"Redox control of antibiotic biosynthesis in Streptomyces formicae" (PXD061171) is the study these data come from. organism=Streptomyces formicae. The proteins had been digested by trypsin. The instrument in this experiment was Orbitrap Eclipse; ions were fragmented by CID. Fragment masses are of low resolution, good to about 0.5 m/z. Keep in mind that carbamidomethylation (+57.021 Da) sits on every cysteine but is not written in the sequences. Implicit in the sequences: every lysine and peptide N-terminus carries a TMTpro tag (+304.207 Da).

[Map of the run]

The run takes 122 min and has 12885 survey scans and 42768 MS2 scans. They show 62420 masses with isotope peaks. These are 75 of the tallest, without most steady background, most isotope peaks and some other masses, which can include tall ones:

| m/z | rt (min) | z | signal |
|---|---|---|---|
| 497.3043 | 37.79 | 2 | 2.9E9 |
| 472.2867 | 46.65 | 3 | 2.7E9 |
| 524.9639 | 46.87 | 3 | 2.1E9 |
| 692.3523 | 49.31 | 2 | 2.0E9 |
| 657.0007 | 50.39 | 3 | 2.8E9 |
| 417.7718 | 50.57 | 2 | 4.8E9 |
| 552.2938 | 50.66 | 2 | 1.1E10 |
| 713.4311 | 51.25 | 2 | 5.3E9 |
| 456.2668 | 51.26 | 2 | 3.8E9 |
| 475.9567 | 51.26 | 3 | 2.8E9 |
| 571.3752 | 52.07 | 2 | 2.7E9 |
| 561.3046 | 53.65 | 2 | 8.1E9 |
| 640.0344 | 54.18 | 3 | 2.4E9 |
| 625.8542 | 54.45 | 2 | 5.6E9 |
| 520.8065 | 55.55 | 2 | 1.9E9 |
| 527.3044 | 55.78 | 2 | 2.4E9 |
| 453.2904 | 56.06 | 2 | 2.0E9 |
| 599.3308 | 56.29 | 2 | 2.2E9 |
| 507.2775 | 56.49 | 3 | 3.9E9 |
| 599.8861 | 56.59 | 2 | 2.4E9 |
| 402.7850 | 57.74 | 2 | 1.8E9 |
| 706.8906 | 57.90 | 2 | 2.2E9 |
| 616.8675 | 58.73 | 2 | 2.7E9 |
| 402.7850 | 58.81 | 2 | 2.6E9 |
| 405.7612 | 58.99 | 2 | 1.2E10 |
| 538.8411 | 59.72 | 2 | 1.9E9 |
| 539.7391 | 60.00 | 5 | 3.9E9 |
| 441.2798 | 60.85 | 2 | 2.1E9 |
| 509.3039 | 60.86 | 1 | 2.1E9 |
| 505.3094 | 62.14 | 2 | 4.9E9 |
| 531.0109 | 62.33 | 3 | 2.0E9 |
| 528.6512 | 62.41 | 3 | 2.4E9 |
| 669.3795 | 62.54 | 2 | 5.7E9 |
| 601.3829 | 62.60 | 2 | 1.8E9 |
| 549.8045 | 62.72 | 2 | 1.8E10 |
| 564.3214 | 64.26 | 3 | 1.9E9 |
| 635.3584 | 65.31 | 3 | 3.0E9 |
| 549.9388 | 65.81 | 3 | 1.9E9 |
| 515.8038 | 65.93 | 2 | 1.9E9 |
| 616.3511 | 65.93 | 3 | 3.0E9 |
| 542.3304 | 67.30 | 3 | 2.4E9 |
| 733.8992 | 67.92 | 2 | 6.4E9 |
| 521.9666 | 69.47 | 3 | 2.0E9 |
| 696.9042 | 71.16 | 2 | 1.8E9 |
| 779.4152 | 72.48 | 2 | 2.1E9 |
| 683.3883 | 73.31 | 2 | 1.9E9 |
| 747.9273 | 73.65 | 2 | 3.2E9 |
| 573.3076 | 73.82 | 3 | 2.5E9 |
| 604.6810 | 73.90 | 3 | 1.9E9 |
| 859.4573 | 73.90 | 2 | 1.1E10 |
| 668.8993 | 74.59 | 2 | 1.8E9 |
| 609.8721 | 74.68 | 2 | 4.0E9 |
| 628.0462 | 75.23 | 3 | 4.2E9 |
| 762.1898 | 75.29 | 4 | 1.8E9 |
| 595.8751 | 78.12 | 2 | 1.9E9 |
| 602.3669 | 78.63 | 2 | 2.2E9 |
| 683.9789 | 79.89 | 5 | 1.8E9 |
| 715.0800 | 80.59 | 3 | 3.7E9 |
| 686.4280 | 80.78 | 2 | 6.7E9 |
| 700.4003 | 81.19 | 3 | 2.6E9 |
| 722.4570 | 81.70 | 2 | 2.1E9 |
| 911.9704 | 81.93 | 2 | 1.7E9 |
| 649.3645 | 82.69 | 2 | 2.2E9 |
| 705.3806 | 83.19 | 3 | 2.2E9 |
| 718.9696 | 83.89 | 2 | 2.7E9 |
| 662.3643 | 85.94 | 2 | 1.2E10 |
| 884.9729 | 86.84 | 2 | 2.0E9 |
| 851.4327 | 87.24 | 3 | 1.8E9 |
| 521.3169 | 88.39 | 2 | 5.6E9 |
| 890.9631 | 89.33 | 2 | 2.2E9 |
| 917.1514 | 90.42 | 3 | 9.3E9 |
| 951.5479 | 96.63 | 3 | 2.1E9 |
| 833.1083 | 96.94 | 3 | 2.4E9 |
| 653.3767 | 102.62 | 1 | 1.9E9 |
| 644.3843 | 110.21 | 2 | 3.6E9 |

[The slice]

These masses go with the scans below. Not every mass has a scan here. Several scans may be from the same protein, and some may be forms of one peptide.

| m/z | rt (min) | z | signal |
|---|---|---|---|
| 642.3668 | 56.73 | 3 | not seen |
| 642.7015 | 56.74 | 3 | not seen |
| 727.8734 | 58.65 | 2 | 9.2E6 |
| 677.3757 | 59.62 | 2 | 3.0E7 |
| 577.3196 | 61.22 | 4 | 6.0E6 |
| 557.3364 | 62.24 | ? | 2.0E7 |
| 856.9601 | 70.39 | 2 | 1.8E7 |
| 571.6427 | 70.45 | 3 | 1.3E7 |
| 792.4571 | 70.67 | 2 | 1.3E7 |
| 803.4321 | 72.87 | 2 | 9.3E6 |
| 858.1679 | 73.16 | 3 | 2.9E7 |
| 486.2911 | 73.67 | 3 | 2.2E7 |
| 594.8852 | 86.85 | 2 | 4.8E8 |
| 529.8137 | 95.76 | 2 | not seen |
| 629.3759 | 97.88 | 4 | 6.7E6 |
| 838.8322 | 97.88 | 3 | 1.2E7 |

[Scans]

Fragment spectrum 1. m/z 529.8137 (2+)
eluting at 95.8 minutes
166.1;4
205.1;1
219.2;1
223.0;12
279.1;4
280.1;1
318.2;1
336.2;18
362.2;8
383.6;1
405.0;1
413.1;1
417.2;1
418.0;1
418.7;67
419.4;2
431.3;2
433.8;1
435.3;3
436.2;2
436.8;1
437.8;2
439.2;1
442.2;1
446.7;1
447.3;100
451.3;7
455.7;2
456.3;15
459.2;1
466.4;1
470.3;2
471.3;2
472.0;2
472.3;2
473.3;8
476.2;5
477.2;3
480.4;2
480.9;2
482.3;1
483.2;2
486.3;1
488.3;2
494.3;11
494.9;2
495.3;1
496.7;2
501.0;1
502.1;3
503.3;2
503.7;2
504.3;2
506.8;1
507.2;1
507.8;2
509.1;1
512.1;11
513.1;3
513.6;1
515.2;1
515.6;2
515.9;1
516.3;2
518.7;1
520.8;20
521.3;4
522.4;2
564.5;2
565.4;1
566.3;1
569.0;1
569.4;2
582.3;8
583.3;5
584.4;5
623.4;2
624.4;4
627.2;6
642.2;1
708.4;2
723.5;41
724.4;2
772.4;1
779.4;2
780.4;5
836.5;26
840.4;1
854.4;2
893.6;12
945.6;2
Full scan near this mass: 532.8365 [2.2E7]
Top hit: GVYVIGF
P(correct): 98%
From: 2-amino-3-ketobutyrate coenzyme A ligase (kbl, A0A291QKF1)
Interpreted peaks: 166.1 y1+ | 223.0 y2+ | 336.2 y3+ | 362.2 b1+ | 435.3 y4+ | 520.8 prec-H2O++ | 624.4 b3+ | 723.5 b4+ | 724.4 b4+ M+1 | 836.5 b5+ | 893.6 b6+

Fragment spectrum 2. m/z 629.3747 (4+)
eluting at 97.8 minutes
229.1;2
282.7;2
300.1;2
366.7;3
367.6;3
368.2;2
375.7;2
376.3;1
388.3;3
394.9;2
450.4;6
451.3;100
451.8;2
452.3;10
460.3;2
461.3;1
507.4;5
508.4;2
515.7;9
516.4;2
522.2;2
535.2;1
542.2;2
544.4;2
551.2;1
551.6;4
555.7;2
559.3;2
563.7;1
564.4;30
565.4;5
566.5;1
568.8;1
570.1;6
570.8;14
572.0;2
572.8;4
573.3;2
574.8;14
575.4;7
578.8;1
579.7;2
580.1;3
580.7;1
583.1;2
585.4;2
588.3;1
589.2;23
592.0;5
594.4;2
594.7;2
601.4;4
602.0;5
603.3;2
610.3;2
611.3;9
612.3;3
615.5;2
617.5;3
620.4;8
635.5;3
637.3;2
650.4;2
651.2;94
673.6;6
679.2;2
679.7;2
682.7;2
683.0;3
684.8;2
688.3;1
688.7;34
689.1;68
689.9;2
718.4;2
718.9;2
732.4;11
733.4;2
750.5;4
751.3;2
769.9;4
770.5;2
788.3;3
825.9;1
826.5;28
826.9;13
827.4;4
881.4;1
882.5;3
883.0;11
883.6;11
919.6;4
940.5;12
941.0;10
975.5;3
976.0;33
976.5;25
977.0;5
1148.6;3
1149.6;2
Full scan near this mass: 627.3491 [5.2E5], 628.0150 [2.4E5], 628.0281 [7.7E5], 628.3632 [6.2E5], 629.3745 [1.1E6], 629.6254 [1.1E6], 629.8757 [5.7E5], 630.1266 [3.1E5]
Top hit: TTPQPPIRLDDLIDAIK
P(correct): 99%
From: ATP-dependent Clp protease ATP-binding subunit ClpA (KY5_6969c, A0A291QKD4)
Interpreted peaks: 451.3 y1+ | 507.4 b2+ | 508.4 b2+ M+1 | 564.4 y2+ | 565.4 y2+ M+1 | 635.5 y3+ | 732.4 b4+ | 750.5 y4+ | 751.3 y4+ M+1 | 769.9 b11++ | 826.5 b12++ | 883.0 b13++ or y13-H2O++ | 940.5 b14++ | 976.0 b15++ | 976.5 y6+

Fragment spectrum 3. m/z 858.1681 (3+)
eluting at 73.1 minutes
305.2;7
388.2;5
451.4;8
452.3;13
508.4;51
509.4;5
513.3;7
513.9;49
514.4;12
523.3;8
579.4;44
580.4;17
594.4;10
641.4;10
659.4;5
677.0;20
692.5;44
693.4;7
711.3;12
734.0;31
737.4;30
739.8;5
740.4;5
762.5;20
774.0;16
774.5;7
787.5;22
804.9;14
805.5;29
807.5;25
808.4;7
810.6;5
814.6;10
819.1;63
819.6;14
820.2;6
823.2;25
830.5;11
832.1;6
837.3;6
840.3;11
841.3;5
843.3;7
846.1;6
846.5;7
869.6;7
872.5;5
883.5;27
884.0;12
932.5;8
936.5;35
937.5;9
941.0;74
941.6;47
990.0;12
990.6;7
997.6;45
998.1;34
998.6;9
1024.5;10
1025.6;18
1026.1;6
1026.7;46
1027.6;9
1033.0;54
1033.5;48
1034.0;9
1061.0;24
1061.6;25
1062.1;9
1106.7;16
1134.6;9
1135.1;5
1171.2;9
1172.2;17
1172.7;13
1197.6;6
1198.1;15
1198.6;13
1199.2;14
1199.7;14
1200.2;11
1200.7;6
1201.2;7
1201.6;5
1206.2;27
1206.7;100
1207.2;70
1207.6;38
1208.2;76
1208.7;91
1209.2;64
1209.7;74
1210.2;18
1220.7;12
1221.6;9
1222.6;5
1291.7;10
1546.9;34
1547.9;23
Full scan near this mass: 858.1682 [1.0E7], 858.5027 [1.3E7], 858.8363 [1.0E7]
Top hit: FAAKPGTANGIEDLAGK
P(correct): 99%
From: ATP phosphoribosyltransferase (hisG, A0A291Q3Y4)
Interpreted peaks: 451.4 y1+ | 452.3 b1+ | 508.4 y2+ | 509.4 y2+ M+1 | 513.9 b4++ | 523.3 b2+ | 579.4 y3+ | 580.4 y3+ M+1 | 594.4 b3+ | 641.4 b7++ | 677.0 b8++ | 692.5 y4+ | 693.4 y4+ M+1 | 734.0 b9++ | 762.5 b10++ | 774.0 y13++ | 807.5 y5+ | 808.4 y5+ M+1 | 819.1 b11++ | 883.5 b12++ | 936.5 y6+ | 937.5 y6+ M+1 | 941.0 b13++ | 990.0 y14++ | 997.6 b14++ | 1025.6 y15++ | 1026.7 b4+ | 1027.6 b4+ M+1 | 1033.0 b15++ | 1061.0 y16++ | 1106.7 y8+ | 1220.7 y9+ | 1221.6 y9+ M+1 | 1291.7 y10+ | 1546.9 y13+ | 1547.9 y13+ M+1

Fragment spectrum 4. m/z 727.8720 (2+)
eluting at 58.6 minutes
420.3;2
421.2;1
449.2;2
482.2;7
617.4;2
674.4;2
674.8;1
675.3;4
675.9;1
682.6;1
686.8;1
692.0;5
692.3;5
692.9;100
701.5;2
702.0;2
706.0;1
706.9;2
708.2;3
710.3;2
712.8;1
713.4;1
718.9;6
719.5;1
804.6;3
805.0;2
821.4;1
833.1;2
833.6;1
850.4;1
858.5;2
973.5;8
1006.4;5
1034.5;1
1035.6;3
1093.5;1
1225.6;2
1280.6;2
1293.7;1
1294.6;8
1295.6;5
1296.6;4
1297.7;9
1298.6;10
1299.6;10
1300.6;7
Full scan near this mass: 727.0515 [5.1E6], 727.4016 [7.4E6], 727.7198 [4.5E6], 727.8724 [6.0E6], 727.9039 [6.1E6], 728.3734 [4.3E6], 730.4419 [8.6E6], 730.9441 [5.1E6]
Top hit: GSPALQDCFR
P(correct): 90%
From: Integral membrane bound transporter domain-containing protein (KY5_7870c, A0A291QMV3)
Interpreted peaks: 449.2 b2+ | 482.2 y3+ | 617.4 b4+ | 708.2 y5-NH3+ | 718.9 prec-H2O++ | 858.5 b6+ | 973.5 b7+ | 1006.4 y8+ | 1280.6 b9+

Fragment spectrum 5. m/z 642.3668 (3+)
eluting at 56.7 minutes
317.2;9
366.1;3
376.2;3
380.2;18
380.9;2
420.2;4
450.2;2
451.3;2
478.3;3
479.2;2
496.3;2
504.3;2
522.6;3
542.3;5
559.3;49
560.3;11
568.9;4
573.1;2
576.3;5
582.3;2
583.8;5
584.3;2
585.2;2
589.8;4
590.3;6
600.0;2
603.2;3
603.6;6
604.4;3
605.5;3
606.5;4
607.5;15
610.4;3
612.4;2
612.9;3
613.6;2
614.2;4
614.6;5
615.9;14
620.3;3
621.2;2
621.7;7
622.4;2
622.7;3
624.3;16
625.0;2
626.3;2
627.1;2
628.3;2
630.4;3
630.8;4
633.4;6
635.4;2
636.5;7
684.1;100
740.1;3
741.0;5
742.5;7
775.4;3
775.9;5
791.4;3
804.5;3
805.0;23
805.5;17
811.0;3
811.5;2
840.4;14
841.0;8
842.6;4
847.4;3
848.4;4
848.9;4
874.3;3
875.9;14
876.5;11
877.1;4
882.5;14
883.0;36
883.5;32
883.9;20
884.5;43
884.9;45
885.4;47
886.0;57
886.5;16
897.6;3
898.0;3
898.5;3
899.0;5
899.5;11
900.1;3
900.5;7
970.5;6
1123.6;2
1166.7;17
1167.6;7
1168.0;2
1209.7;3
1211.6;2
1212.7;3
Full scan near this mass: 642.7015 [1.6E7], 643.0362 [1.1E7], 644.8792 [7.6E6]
Top hit: AAGVRPVAGPADLEAAR
P(correct): 95%
From: MoxR-like ATPase (KY5_3182, A0A291Q8S5)
Interpreted peaks: 317.2 y3+ | 376.2 b1+ | 380.2 b5++ | 504.3 b3+ | 559.3 y5+ | 560.3 y5+ M+1 | 684.1 b12++ | 805.0 b14++ | 840.4 b15++ | 842.6 y8+ | 875.9 b16++ | 882.5 y9-NH3+ | 899.5 y9+ | 970.5 y10+ | 1166.7 y12+ | 1167.6 y12+ M+1

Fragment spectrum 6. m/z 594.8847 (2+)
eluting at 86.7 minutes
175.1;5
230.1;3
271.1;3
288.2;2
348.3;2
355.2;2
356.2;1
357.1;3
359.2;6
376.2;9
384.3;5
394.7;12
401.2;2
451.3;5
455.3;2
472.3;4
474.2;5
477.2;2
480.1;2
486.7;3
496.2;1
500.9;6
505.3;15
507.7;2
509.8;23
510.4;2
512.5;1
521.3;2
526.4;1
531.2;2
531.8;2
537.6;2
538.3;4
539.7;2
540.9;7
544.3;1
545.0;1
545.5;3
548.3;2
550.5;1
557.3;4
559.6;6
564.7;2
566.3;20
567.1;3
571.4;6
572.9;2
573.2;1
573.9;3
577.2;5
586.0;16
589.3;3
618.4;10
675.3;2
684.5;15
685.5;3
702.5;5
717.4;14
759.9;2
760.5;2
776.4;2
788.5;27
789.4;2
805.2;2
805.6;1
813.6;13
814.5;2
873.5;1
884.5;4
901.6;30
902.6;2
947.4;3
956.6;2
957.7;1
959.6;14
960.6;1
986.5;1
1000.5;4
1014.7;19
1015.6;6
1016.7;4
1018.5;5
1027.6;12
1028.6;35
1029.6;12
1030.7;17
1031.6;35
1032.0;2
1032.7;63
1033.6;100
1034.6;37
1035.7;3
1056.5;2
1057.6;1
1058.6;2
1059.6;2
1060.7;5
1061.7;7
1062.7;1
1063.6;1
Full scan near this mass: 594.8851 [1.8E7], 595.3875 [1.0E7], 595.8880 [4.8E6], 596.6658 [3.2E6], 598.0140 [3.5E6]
Top hit: AEIVALLR
P(correct): 99%
From: 2-amino-3-ketobutyrate coenzyme A ligase (kbl, A0A291QKF1)
Interpreted peaks: 175.1 y1+ | 271.1 y2-NH3+ | 376.2 b1+ | 384.3 y3-NH3+ | 401.2 y3+ | 472.3 y4+ | 505.3 b2+ | 571.4 y5+ | 586.0 prec-H2O++ | 618.4 b3+ | 684.5 y6+ | 685.5 y6+ M+1 | 717.4 b4+ | 760.5 a5+ | 788.5 b5+ | 789.4 b5+ M+1 | 813.6 y7+ | 814.5 y7+ M+1 | 901.6 b6+ | 902.6 b6+ M+1 | 1014.7 b7+ | 1015.6 b7+ M+1

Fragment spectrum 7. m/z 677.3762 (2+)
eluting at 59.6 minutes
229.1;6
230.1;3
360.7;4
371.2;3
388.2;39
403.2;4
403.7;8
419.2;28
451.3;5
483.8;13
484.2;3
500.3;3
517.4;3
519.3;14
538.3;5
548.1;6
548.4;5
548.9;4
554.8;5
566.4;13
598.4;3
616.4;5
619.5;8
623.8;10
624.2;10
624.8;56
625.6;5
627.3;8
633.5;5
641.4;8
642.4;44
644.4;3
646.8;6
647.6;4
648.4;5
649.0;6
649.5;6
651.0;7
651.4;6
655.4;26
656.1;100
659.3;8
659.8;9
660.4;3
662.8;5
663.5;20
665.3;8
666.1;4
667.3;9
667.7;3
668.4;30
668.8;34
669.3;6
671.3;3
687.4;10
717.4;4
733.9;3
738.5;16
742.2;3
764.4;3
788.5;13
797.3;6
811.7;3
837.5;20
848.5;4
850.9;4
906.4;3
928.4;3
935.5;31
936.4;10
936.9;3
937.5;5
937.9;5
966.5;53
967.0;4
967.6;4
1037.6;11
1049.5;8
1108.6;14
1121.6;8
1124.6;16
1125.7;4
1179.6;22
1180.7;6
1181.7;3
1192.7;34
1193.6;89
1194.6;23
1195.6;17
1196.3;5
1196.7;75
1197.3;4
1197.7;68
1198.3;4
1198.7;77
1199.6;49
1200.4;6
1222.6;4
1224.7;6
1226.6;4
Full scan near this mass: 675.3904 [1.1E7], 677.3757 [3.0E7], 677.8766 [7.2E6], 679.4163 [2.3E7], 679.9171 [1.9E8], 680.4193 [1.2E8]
Top hit: NFTAVEAAAR
P(correct): 99%
From: D-lactate dehydrogenase (cytochrome) (KY5_0520, A0A291Q206)
Interpreted peaks: 371.2 y4-NH3+ | 388.2 y4+ | 419.2 b1+ | 500.3 y5-NH3+ | 538.3 a2+ | 566.4 b2+ | 598.4 y6-H2O+ | 616.4 y6+ | 649.5 b3-H2O+ | 667.3 b3+ | 668.8 prec-H2O++ | 687.4 y7+ | 738.5 b4+ | 788.5 y8+ | 837.5 b5+ | 935.5 y9+ | 936.4 y9+ M+1 | 966.5 b6+ | 1037.6 b7+ | 1108.6 b8+ | 1179.6 b9+ | 1180.7 b9+ M+1

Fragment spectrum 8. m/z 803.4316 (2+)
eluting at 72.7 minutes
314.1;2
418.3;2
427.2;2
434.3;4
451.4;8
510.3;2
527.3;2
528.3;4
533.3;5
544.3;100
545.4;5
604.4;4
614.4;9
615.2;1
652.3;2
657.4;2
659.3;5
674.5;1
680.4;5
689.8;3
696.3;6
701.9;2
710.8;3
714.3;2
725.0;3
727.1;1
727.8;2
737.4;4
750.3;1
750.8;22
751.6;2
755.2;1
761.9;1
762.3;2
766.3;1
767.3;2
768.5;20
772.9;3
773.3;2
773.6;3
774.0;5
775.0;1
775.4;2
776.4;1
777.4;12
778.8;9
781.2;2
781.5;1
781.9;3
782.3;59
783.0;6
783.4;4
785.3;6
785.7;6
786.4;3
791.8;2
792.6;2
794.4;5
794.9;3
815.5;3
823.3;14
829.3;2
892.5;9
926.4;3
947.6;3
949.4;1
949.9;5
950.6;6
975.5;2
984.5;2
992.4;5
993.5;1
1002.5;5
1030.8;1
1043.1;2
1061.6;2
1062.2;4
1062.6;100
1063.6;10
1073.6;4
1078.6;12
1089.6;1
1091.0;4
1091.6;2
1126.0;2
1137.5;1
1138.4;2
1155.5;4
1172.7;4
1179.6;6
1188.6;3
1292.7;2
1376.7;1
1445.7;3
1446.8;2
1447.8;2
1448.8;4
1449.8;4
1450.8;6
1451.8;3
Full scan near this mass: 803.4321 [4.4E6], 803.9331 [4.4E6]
Top hit: EVFGPLDPGGTGR
P(correct): 95%
From: Uridine kinase (KY5_1908c, A0A291Q5Z1)
Interpreted peaks: 434.3 b1+ | 533.3 b2+ | 544.3 y6+ | 545.4 y6+ M+1 | 659.3 y7+ | 680.4 b3+ | 737.4 b4+ | 926.4 y10+ | 947.6 b6+ | 1062.6 b7+ | 1063.6 b7+ M+1 | 1073.6 y11+ | 1155.5 y12-NH3+ | 1172.7 y12+

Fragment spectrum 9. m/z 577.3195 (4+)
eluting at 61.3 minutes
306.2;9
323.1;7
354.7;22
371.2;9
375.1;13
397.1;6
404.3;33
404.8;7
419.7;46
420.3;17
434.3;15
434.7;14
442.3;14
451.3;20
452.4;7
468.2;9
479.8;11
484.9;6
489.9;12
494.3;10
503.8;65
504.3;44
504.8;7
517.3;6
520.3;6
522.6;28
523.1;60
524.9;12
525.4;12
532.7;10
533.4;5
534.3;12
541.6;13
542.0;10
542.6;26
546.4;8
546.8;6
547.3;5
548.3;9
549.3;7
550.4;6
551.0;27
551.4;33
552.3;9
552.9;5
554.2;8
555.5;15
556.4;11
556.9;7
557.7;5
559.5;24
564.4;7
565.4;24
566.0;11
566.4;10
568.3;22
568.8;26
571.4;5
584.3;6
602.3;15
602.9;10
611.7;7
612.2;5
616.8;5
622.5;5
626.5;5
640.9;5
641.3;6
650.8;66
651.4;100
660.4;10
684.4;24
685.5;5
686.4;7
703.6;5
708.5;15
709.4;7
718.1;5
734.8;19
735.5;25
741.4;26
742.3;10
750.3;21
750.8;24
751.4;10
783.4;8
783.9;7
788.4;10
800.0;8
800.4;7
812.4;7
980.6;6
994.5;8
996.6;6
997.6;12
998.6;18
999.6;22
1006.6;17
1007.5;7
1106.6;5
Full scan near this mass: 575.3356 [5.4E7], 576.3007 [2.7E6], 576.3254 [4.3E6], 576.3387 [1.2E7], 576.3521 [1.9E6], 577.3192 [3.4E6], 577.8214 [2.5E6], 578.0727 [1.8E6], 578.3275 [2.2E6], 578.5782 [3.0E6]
Top hit: HLEGPPAPPPSDVPHVLSR
P(correct): 99%
From: Mycothiol-dependent maleylpyruvate isomerase metal-binding domain-containing protein (KY5_1783c, A0A291Q4Y1)
Interpreted peaks: 371.2 b4++ | 375.1 y3+ | 404.3 y7++ | 419.7 b5++ | 442.3 b1+ | 468.2 b6++ | 503.8 b7++ | 523.1 y15+++ | 555.5 b2+ | 602.3 y11++ | 650.8 y12++ | 684.4 b3+ | 685.5 b3+ M+1 | 686.4 y13++ | 708.5 y6+ | 709.4 y6+ M+1 | 734.8 y14++ | 741.4 b4+ | 742.3 b4+ M+1 | 750.3 b12++ | 783.4 y15++ | 800.0 b13++ | 1006.6 b7+ | 1007.5 b7+ M+1 | 1106.6 y10+

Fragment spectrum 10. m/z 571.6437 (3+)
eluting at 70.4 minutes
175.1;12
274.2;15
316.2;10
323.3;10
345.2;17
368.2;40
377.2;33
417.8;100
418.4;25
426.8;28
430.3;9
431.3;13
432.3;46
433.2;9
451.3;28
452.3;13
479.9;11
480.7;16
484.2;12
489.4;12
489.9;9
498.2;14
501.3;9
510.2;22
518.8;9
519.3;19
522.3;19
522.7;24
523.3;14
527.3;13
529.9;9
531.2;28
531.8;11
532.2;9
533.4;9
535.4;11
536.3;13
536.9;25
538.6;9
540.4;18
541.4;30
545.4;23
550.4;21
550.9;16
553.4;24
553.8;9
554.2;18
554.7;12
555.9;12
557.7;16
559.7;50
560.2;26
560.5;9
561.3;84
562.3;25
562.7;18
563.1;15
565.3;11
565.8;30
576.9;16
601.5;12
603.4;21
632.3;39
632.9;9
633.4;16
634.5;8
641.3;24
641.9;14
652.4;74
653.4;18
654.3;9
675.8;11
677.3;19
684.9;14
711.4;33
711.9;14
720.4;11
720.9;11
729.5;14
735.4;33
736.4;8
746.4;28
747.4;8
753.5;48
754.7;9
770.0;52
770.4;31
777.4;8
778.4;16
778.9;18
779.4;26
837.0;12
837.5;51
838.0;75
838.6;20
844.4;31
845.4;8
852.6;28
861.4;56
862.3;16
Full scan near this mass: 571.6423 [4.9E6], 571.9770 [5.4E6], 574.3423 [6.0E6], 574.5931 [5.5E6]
Top hit: FTVTVDNAESAVR
P(correct): 99%
From: Lipoprotein (KY5_0834c, A0A291Q2L9)
Interpreted peaks: 175.1 y1+ | 274.2 y2+ | 345.2 y3+ | 431.3 y8++ | 432.3 y4+ | 433.2 y4+ M+1 | 480.7 y9++ | 531.2 y10++ | 541.4 b7++ | 553.4 b2+ | 561.3 y5+ | 562.3 y5+ M+1 | 576.9 b8++ | 632.3 y6+ | 641.3 b9++ | 652.4 b3+ | 653.4 b3+ M+1 | 684.9 b10++ | 711.4 b11-H2O++ | 720.4 b11++ | 735.4 b4-H2O+ | 736.4 b4-H2O+ M+1 | 746.4 y7+ | 747.4 y7+ M+1 | 753.5 b4+ | 770.0 b12++ | 852.6 b5+ | 861.4 y8+ | 862.3 y8+ M+1

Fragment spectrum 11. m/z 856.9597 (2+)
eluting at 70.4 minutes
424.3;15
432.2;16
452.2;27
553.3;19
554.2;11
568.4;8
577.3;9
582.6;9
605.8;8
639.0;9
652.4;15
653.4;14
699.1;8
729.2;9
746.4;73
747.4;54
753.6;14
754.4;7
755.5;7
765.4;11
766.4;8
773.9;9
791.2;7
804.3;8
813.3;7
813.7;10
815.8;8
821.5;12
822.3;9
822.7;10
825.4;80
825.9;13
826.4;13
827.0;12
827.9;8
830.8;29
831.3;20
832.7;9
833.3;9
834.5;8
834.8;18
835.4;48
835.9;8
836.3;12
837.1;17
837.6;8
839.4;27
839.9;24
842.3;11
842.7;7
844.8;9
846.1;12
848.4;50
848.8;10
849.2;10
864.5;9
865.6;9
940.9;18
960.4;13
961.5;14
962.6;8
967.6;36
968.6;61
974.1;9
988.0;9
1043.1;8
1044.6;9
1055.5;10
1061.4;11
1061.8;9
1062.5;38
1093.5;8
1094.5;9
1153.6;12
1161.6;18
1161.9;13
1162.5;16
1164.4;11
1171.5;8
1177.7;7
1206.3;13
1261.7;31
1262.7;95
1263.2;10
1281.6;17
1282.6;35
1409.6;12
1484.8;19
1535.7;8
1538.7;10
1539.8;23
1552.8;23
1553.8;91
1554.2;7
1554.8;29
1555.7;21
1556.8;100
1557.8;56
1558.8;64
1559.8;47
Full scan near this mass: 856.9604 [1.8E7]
The same neutral mass as scan 10, at another charge and at about the same time. Recurring here: scan 10's b2+, b3+, b4+, y4+ and y7+.
Top hit: FTVTVDNAESAVR
P(correct): 99%
From: Lipoprotein (KY5_0834c, A0A291Q2L9)
Interpreted peaks: 424.3 a1+ | 432.2 y4+ | 452.2 b1+ | 553.3 b2+ | 652.4 b3+ | 746.4 y7+ | 753.6 b4+ | 754.4 b4+ M+1 | 848.4 prec-H2O++ | 960.4 y9+ | 967.6 b6+ | 1044.6 y10-NH3+ | 1061.4 y10+ | 1261.7 y12+ | 1281.6 b9+ | 1538.7 b12+

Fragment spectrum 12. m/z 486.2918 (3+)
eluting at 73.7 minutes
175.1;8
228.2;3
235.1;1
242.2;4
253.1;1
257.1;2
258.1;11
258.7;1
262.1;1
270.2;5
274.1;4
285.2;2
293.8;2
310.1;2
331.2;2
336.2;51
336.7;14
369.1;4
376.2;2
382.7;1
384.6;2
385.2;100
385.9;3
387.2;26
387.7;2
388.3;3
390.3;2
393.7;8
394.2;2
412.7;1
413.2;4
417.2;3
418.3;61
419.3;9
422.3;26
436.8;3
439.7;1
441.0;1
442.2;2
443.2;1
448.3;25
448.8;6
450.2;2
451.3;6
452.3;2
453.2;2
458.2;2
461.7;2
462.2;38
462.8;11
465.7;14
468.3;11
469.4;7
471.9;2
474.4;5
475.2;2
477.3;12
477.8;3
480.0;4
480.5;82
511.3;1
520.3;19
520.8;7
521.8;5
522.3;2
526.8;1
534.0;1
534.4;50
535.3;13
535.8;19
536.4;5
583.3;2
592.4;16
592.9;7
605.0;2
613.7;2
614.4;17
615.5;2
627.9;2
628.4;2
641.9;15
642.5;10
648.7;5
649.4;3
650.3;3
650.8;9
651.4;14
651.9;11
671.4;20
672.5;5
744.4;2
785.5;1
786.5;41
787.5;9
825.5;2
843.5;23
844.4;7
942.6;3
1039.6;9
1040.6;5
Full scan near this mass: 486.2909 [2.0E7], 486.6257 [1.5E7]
Top hit: LPVGDHFLVR
P(correct): 99%
From: Mycothiol-dependent maleylpyruvate isomerase metal-binding domain-containing protein (KY5_1783c, A0A291Q4Y1)
Interpreted peaks: 175.1 y1+ | 274.1 y2+ | 336.2 y5++ | 387.2 y3+ | 393.7 y6++ or b5++ | 418.3 b1+ | 419.3 b1+ M+1 | 422.3 y7++ | 462.2 b6++ | 480.5 prec-H2O+++ | 520.3 y9++ | 534.4 y4+ | 535.3 y4+ M+1 | 535.8 b7++ | 592.4 b8++ | 614.4 b3+ | 615.5 b3+ M+1 | 641.9 b9++ | 671.4 y5+ or b4+ | 786.5 y6+ or b5+ | 843.5 y7+ | 844.4 y7+ M+1 | 942.6 y8+ | 1039.6 y9+ | 1040.6 y9+ M+1

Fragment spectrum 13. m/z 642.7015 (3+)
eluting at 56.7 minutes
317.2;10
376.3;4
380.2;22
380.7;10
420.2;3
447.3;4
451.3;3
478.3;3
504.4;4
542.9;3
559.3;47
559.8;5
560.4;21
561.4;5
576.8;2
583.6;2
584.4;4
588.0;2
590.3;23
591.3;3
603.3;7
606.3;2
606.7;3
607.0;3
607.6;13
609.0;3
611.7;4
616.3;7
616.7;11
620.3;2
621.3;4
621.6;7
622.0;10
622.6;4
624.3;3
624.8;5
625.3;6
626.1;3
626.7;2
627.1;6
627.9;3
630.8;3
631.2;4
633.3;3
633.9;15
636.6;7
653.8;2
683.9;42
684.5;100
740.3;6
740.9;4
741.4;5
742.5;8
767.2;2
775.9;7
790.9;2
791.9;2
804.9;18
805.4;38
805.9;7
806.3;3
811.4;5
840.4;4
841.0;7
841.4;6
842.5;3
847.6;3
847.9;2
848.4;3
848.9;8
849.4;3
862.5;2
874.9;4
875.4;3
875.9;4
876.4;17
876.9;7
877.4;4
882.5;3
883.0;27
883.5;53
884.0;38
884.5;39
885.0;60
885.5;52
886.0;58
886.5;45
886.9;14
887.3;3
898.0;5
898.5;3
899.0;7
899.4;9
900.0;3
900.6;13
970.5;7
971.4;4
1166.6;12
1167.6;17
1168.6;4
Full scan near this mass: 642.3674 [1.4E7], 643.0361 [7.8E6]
Top hit: AAGVRPVAGPADLEAAR isolated at M+1
P(correct): 99%
From: MoxR-like ATPase (KY5_3182, A0A291Q8S5)
Interpreted peaks: 317.2 y3+ | 376.3 b1+ | 380.2 b5++ | 447.3 b2+ | 504.4 b3+ | 559.3 y5+ | 603.3 b4+ | 683.9 b12++ | 742.5 b5-NH3+ | 805.4 b14++ | 876.4 b16++ | 899.4 y9+ | 970.5 y10+ | 971.4 y10+ M+1 | 1166.6 y12+

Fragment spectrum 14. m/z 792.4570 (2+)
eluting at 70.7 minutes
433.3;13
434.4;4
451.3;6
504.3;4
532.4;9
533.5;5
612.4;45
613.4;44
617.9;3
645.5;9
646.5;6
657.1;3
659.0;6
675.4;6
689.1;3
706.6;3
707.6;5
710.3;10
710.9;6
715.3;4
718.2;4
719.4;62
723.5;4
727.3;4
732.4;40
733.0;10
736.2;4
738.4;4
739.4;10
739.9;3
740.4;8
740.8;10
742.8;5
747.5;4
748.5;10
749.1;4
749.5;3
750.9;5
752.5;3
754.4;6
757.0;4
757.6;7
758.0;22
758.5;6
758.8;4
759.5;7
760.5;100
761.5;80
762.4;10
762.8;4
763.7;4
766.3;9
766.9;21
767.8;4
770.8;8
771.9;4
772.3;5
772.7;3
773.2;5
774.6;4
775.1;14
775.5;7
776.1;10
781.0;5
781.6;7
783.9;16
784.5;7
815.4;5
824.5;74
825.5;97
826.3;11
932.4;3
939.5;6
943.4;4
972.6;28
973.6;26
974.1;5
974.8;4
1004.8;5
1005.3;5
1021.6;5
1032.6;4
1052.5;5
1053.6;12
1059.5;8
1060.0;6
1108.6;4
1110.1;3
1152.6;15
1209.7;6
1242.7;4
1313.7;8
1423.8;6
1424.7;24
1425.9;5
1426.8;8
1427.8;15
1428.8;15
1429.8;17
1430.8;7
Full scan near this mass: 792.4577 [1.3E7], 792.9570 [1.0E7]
Top hit: QVIDPDGVLAPR
P(correct): 98%
From: D-lactate dehydrogenase (cytochrome) (KY5_0520, A0A291Q206)
Interpreted peaks: 433.3 b1+ | 434.4 b1+ M+1 | 504.3 a2+ | 532.4 b2+ | 612.4 y6+ | 645.5 b3+ | 760.5 b4+ | 824.5 y8+ | 939.5 y9+ | 972.6 b6+ | 1052.5 y10+

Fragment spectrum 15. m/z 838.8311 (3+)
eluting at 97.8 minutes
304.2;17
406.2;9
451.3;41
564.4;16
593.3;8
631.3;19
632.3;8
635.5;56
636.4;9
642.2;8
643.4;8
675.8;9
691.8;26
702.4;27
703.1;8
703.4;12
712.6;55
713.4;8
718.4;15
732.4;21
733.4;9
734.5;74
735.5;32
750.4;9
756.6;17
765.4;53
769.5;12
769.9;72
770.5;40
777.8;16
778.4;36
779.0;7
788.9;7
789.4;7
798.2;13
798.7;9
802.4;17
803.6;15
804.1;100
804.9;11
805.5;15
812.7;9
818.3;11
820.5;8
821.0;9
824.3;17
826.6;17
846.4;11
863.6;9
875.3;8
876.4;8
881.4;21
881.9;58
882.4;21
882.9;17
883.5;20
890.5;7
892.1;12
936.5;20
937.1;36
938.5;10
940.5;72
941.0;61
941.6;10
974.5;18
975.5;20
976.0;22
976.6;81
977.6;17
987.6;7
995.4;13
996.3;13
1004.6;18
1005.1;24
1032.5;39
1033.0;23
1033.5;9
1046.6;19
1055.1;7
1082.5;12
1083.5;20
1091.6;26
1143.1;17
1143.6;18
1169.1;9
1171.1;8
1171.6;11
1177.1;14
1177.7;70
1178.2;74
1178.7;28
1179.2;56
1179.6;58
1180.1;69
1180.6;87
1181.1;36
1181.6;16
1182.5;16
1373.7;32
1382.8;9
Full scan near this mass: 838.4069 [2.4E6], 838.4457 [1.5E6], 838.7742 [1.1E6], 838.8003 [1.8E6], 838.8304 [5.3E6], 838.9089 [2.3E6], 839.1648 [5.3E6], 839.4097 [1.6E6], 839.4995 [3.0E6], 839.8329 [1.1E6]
The same neutral mass as scan 2, at another charge and at about the same time. The peaks in common include scan 2's b12++, b14++, b15++, y1+, y2+, y3+, y4+ and y6+.
Top hit: TTPQPPIRLDDLIDAIK
P(correct): 99%
From: ATP-dependent Clp protease ATP-binding subunit ClpA (KY5_6969c, A0A291QKD4)
Interpreted peaks: 406.2 b1+ | 451.3 y1+ | 564.4 y2+ | 635.5 y3+ | 636.4 y3+ M+1 | 712.6 b10++ | 732.4 b4+ | 733.4 b4+ M+1 | 750.4 y4+ | 769.9 b11++ | 826.6 b12++ | 863.6 y5+ | 892.1 y13++ | 940.5 b14++ | 976.0 b15++ | 976.6 y6+ | 977.6 y6+ M+1 | 1004.6 y15++ | 1032.5 b16++ | 1055.1 y16++ | 1091.6 y7+

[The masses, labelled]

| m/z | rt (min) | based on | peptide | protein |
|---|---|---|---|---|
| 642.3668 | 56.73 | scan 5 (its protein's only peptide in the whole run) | AAGVRPVAGPADLEAAR | MoxR-like ATPase (A0A291Q8S5) (rests on one peptide) |
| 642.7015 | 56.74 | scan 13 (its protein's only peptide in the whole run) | AAGVRPVAGPADLEAAR isolated at M+1 | MoxR-like ATPase (A0A291Q8S5) (rests on one peptide) |
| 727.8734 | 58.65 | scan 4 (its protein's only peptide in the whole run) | GSPALQDCFR | Integral membrane bound transporter domain-containing protein (A0A291QMV3) (rests on one peptide) |
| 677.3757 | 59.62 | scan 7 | NFTAVEAAAR | D-lactate dehydrogenase (cytochrome) (A0A291Q206) |
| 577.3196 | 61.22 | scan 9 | HLEGPPAPPPSDVPHVLSR | Mycothiol-dependent maleylpyruvate isomerase metal-binding domain-containing protein (A0A291Q4Y1) |
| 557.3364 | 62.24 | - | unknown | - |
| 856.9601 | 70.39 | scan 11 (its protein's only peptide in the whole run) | FTVTVDNAESAVR | Lipoprotein (A0A291Q2L9) (rests on one peptide) |
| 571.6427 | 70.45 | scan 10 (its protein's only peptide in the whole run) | FTVTVDNAESAVR | Lipoprotein (A0A291Q2L9) (rests on one peptide) |
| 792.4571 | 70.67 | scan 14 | QVIDPDGVLAPR | D-lactate dehydrogenase (cytochrome) (A0A291Q206) |
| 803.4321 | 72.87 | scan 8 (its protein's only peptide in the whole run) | EVFGPLDPGGTGR | Uridine kinase (A0A291Q5Z1) (rests on one peptide) |
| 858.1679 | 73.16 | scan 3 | FAAKPGTANGIEDLAGK | hisG |
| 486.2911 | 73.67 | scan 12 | LPVGDHFLVR | Mycothiol-dependent maleylpyruvate isomerase metal-binding domain-containing protein (A0A291Q4Y1) |
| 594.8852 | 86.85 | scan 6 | AEIVALLR | kbl |
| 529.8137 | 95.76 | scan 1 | GVYVIGF | kbl |
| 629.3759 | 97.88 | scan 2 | TTPQPPIRLDDLIDAIK | ATP-dependent Clp protease ATP-binding subunit ClpA (A0A291QKD4) |
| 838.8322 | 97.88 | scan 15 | TTPQPPIRLDDLIDAIK | ATP-dependent Clp protease ATP-binding subunit ClpA (A0A291QKD4) |

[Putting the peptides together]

- Scans 1 and 6: 2 peptides of 2-amino-3-ketobutyrate coenzyme A ligase (kbl, A0A291QKF1). These scans cover residues 261-268 and 352-358 of its 399 residues.
- Scans 7 and 14: 2 peptides of D-lactate dehydrogenase (cytochrome) (KY5_0520, A0A291Q206). These scans cover residues 536-547 and 670-679 of its 972 residues.
- Scans 9 and 12: 2 peptides of Mycothiol-dependent maleylpyruvate isomerase metal-binding domain-containing protein (KY5_1783c, A0A291Q4Y1). These scans cover residues 51-69 and 209-218 of its 337 residues.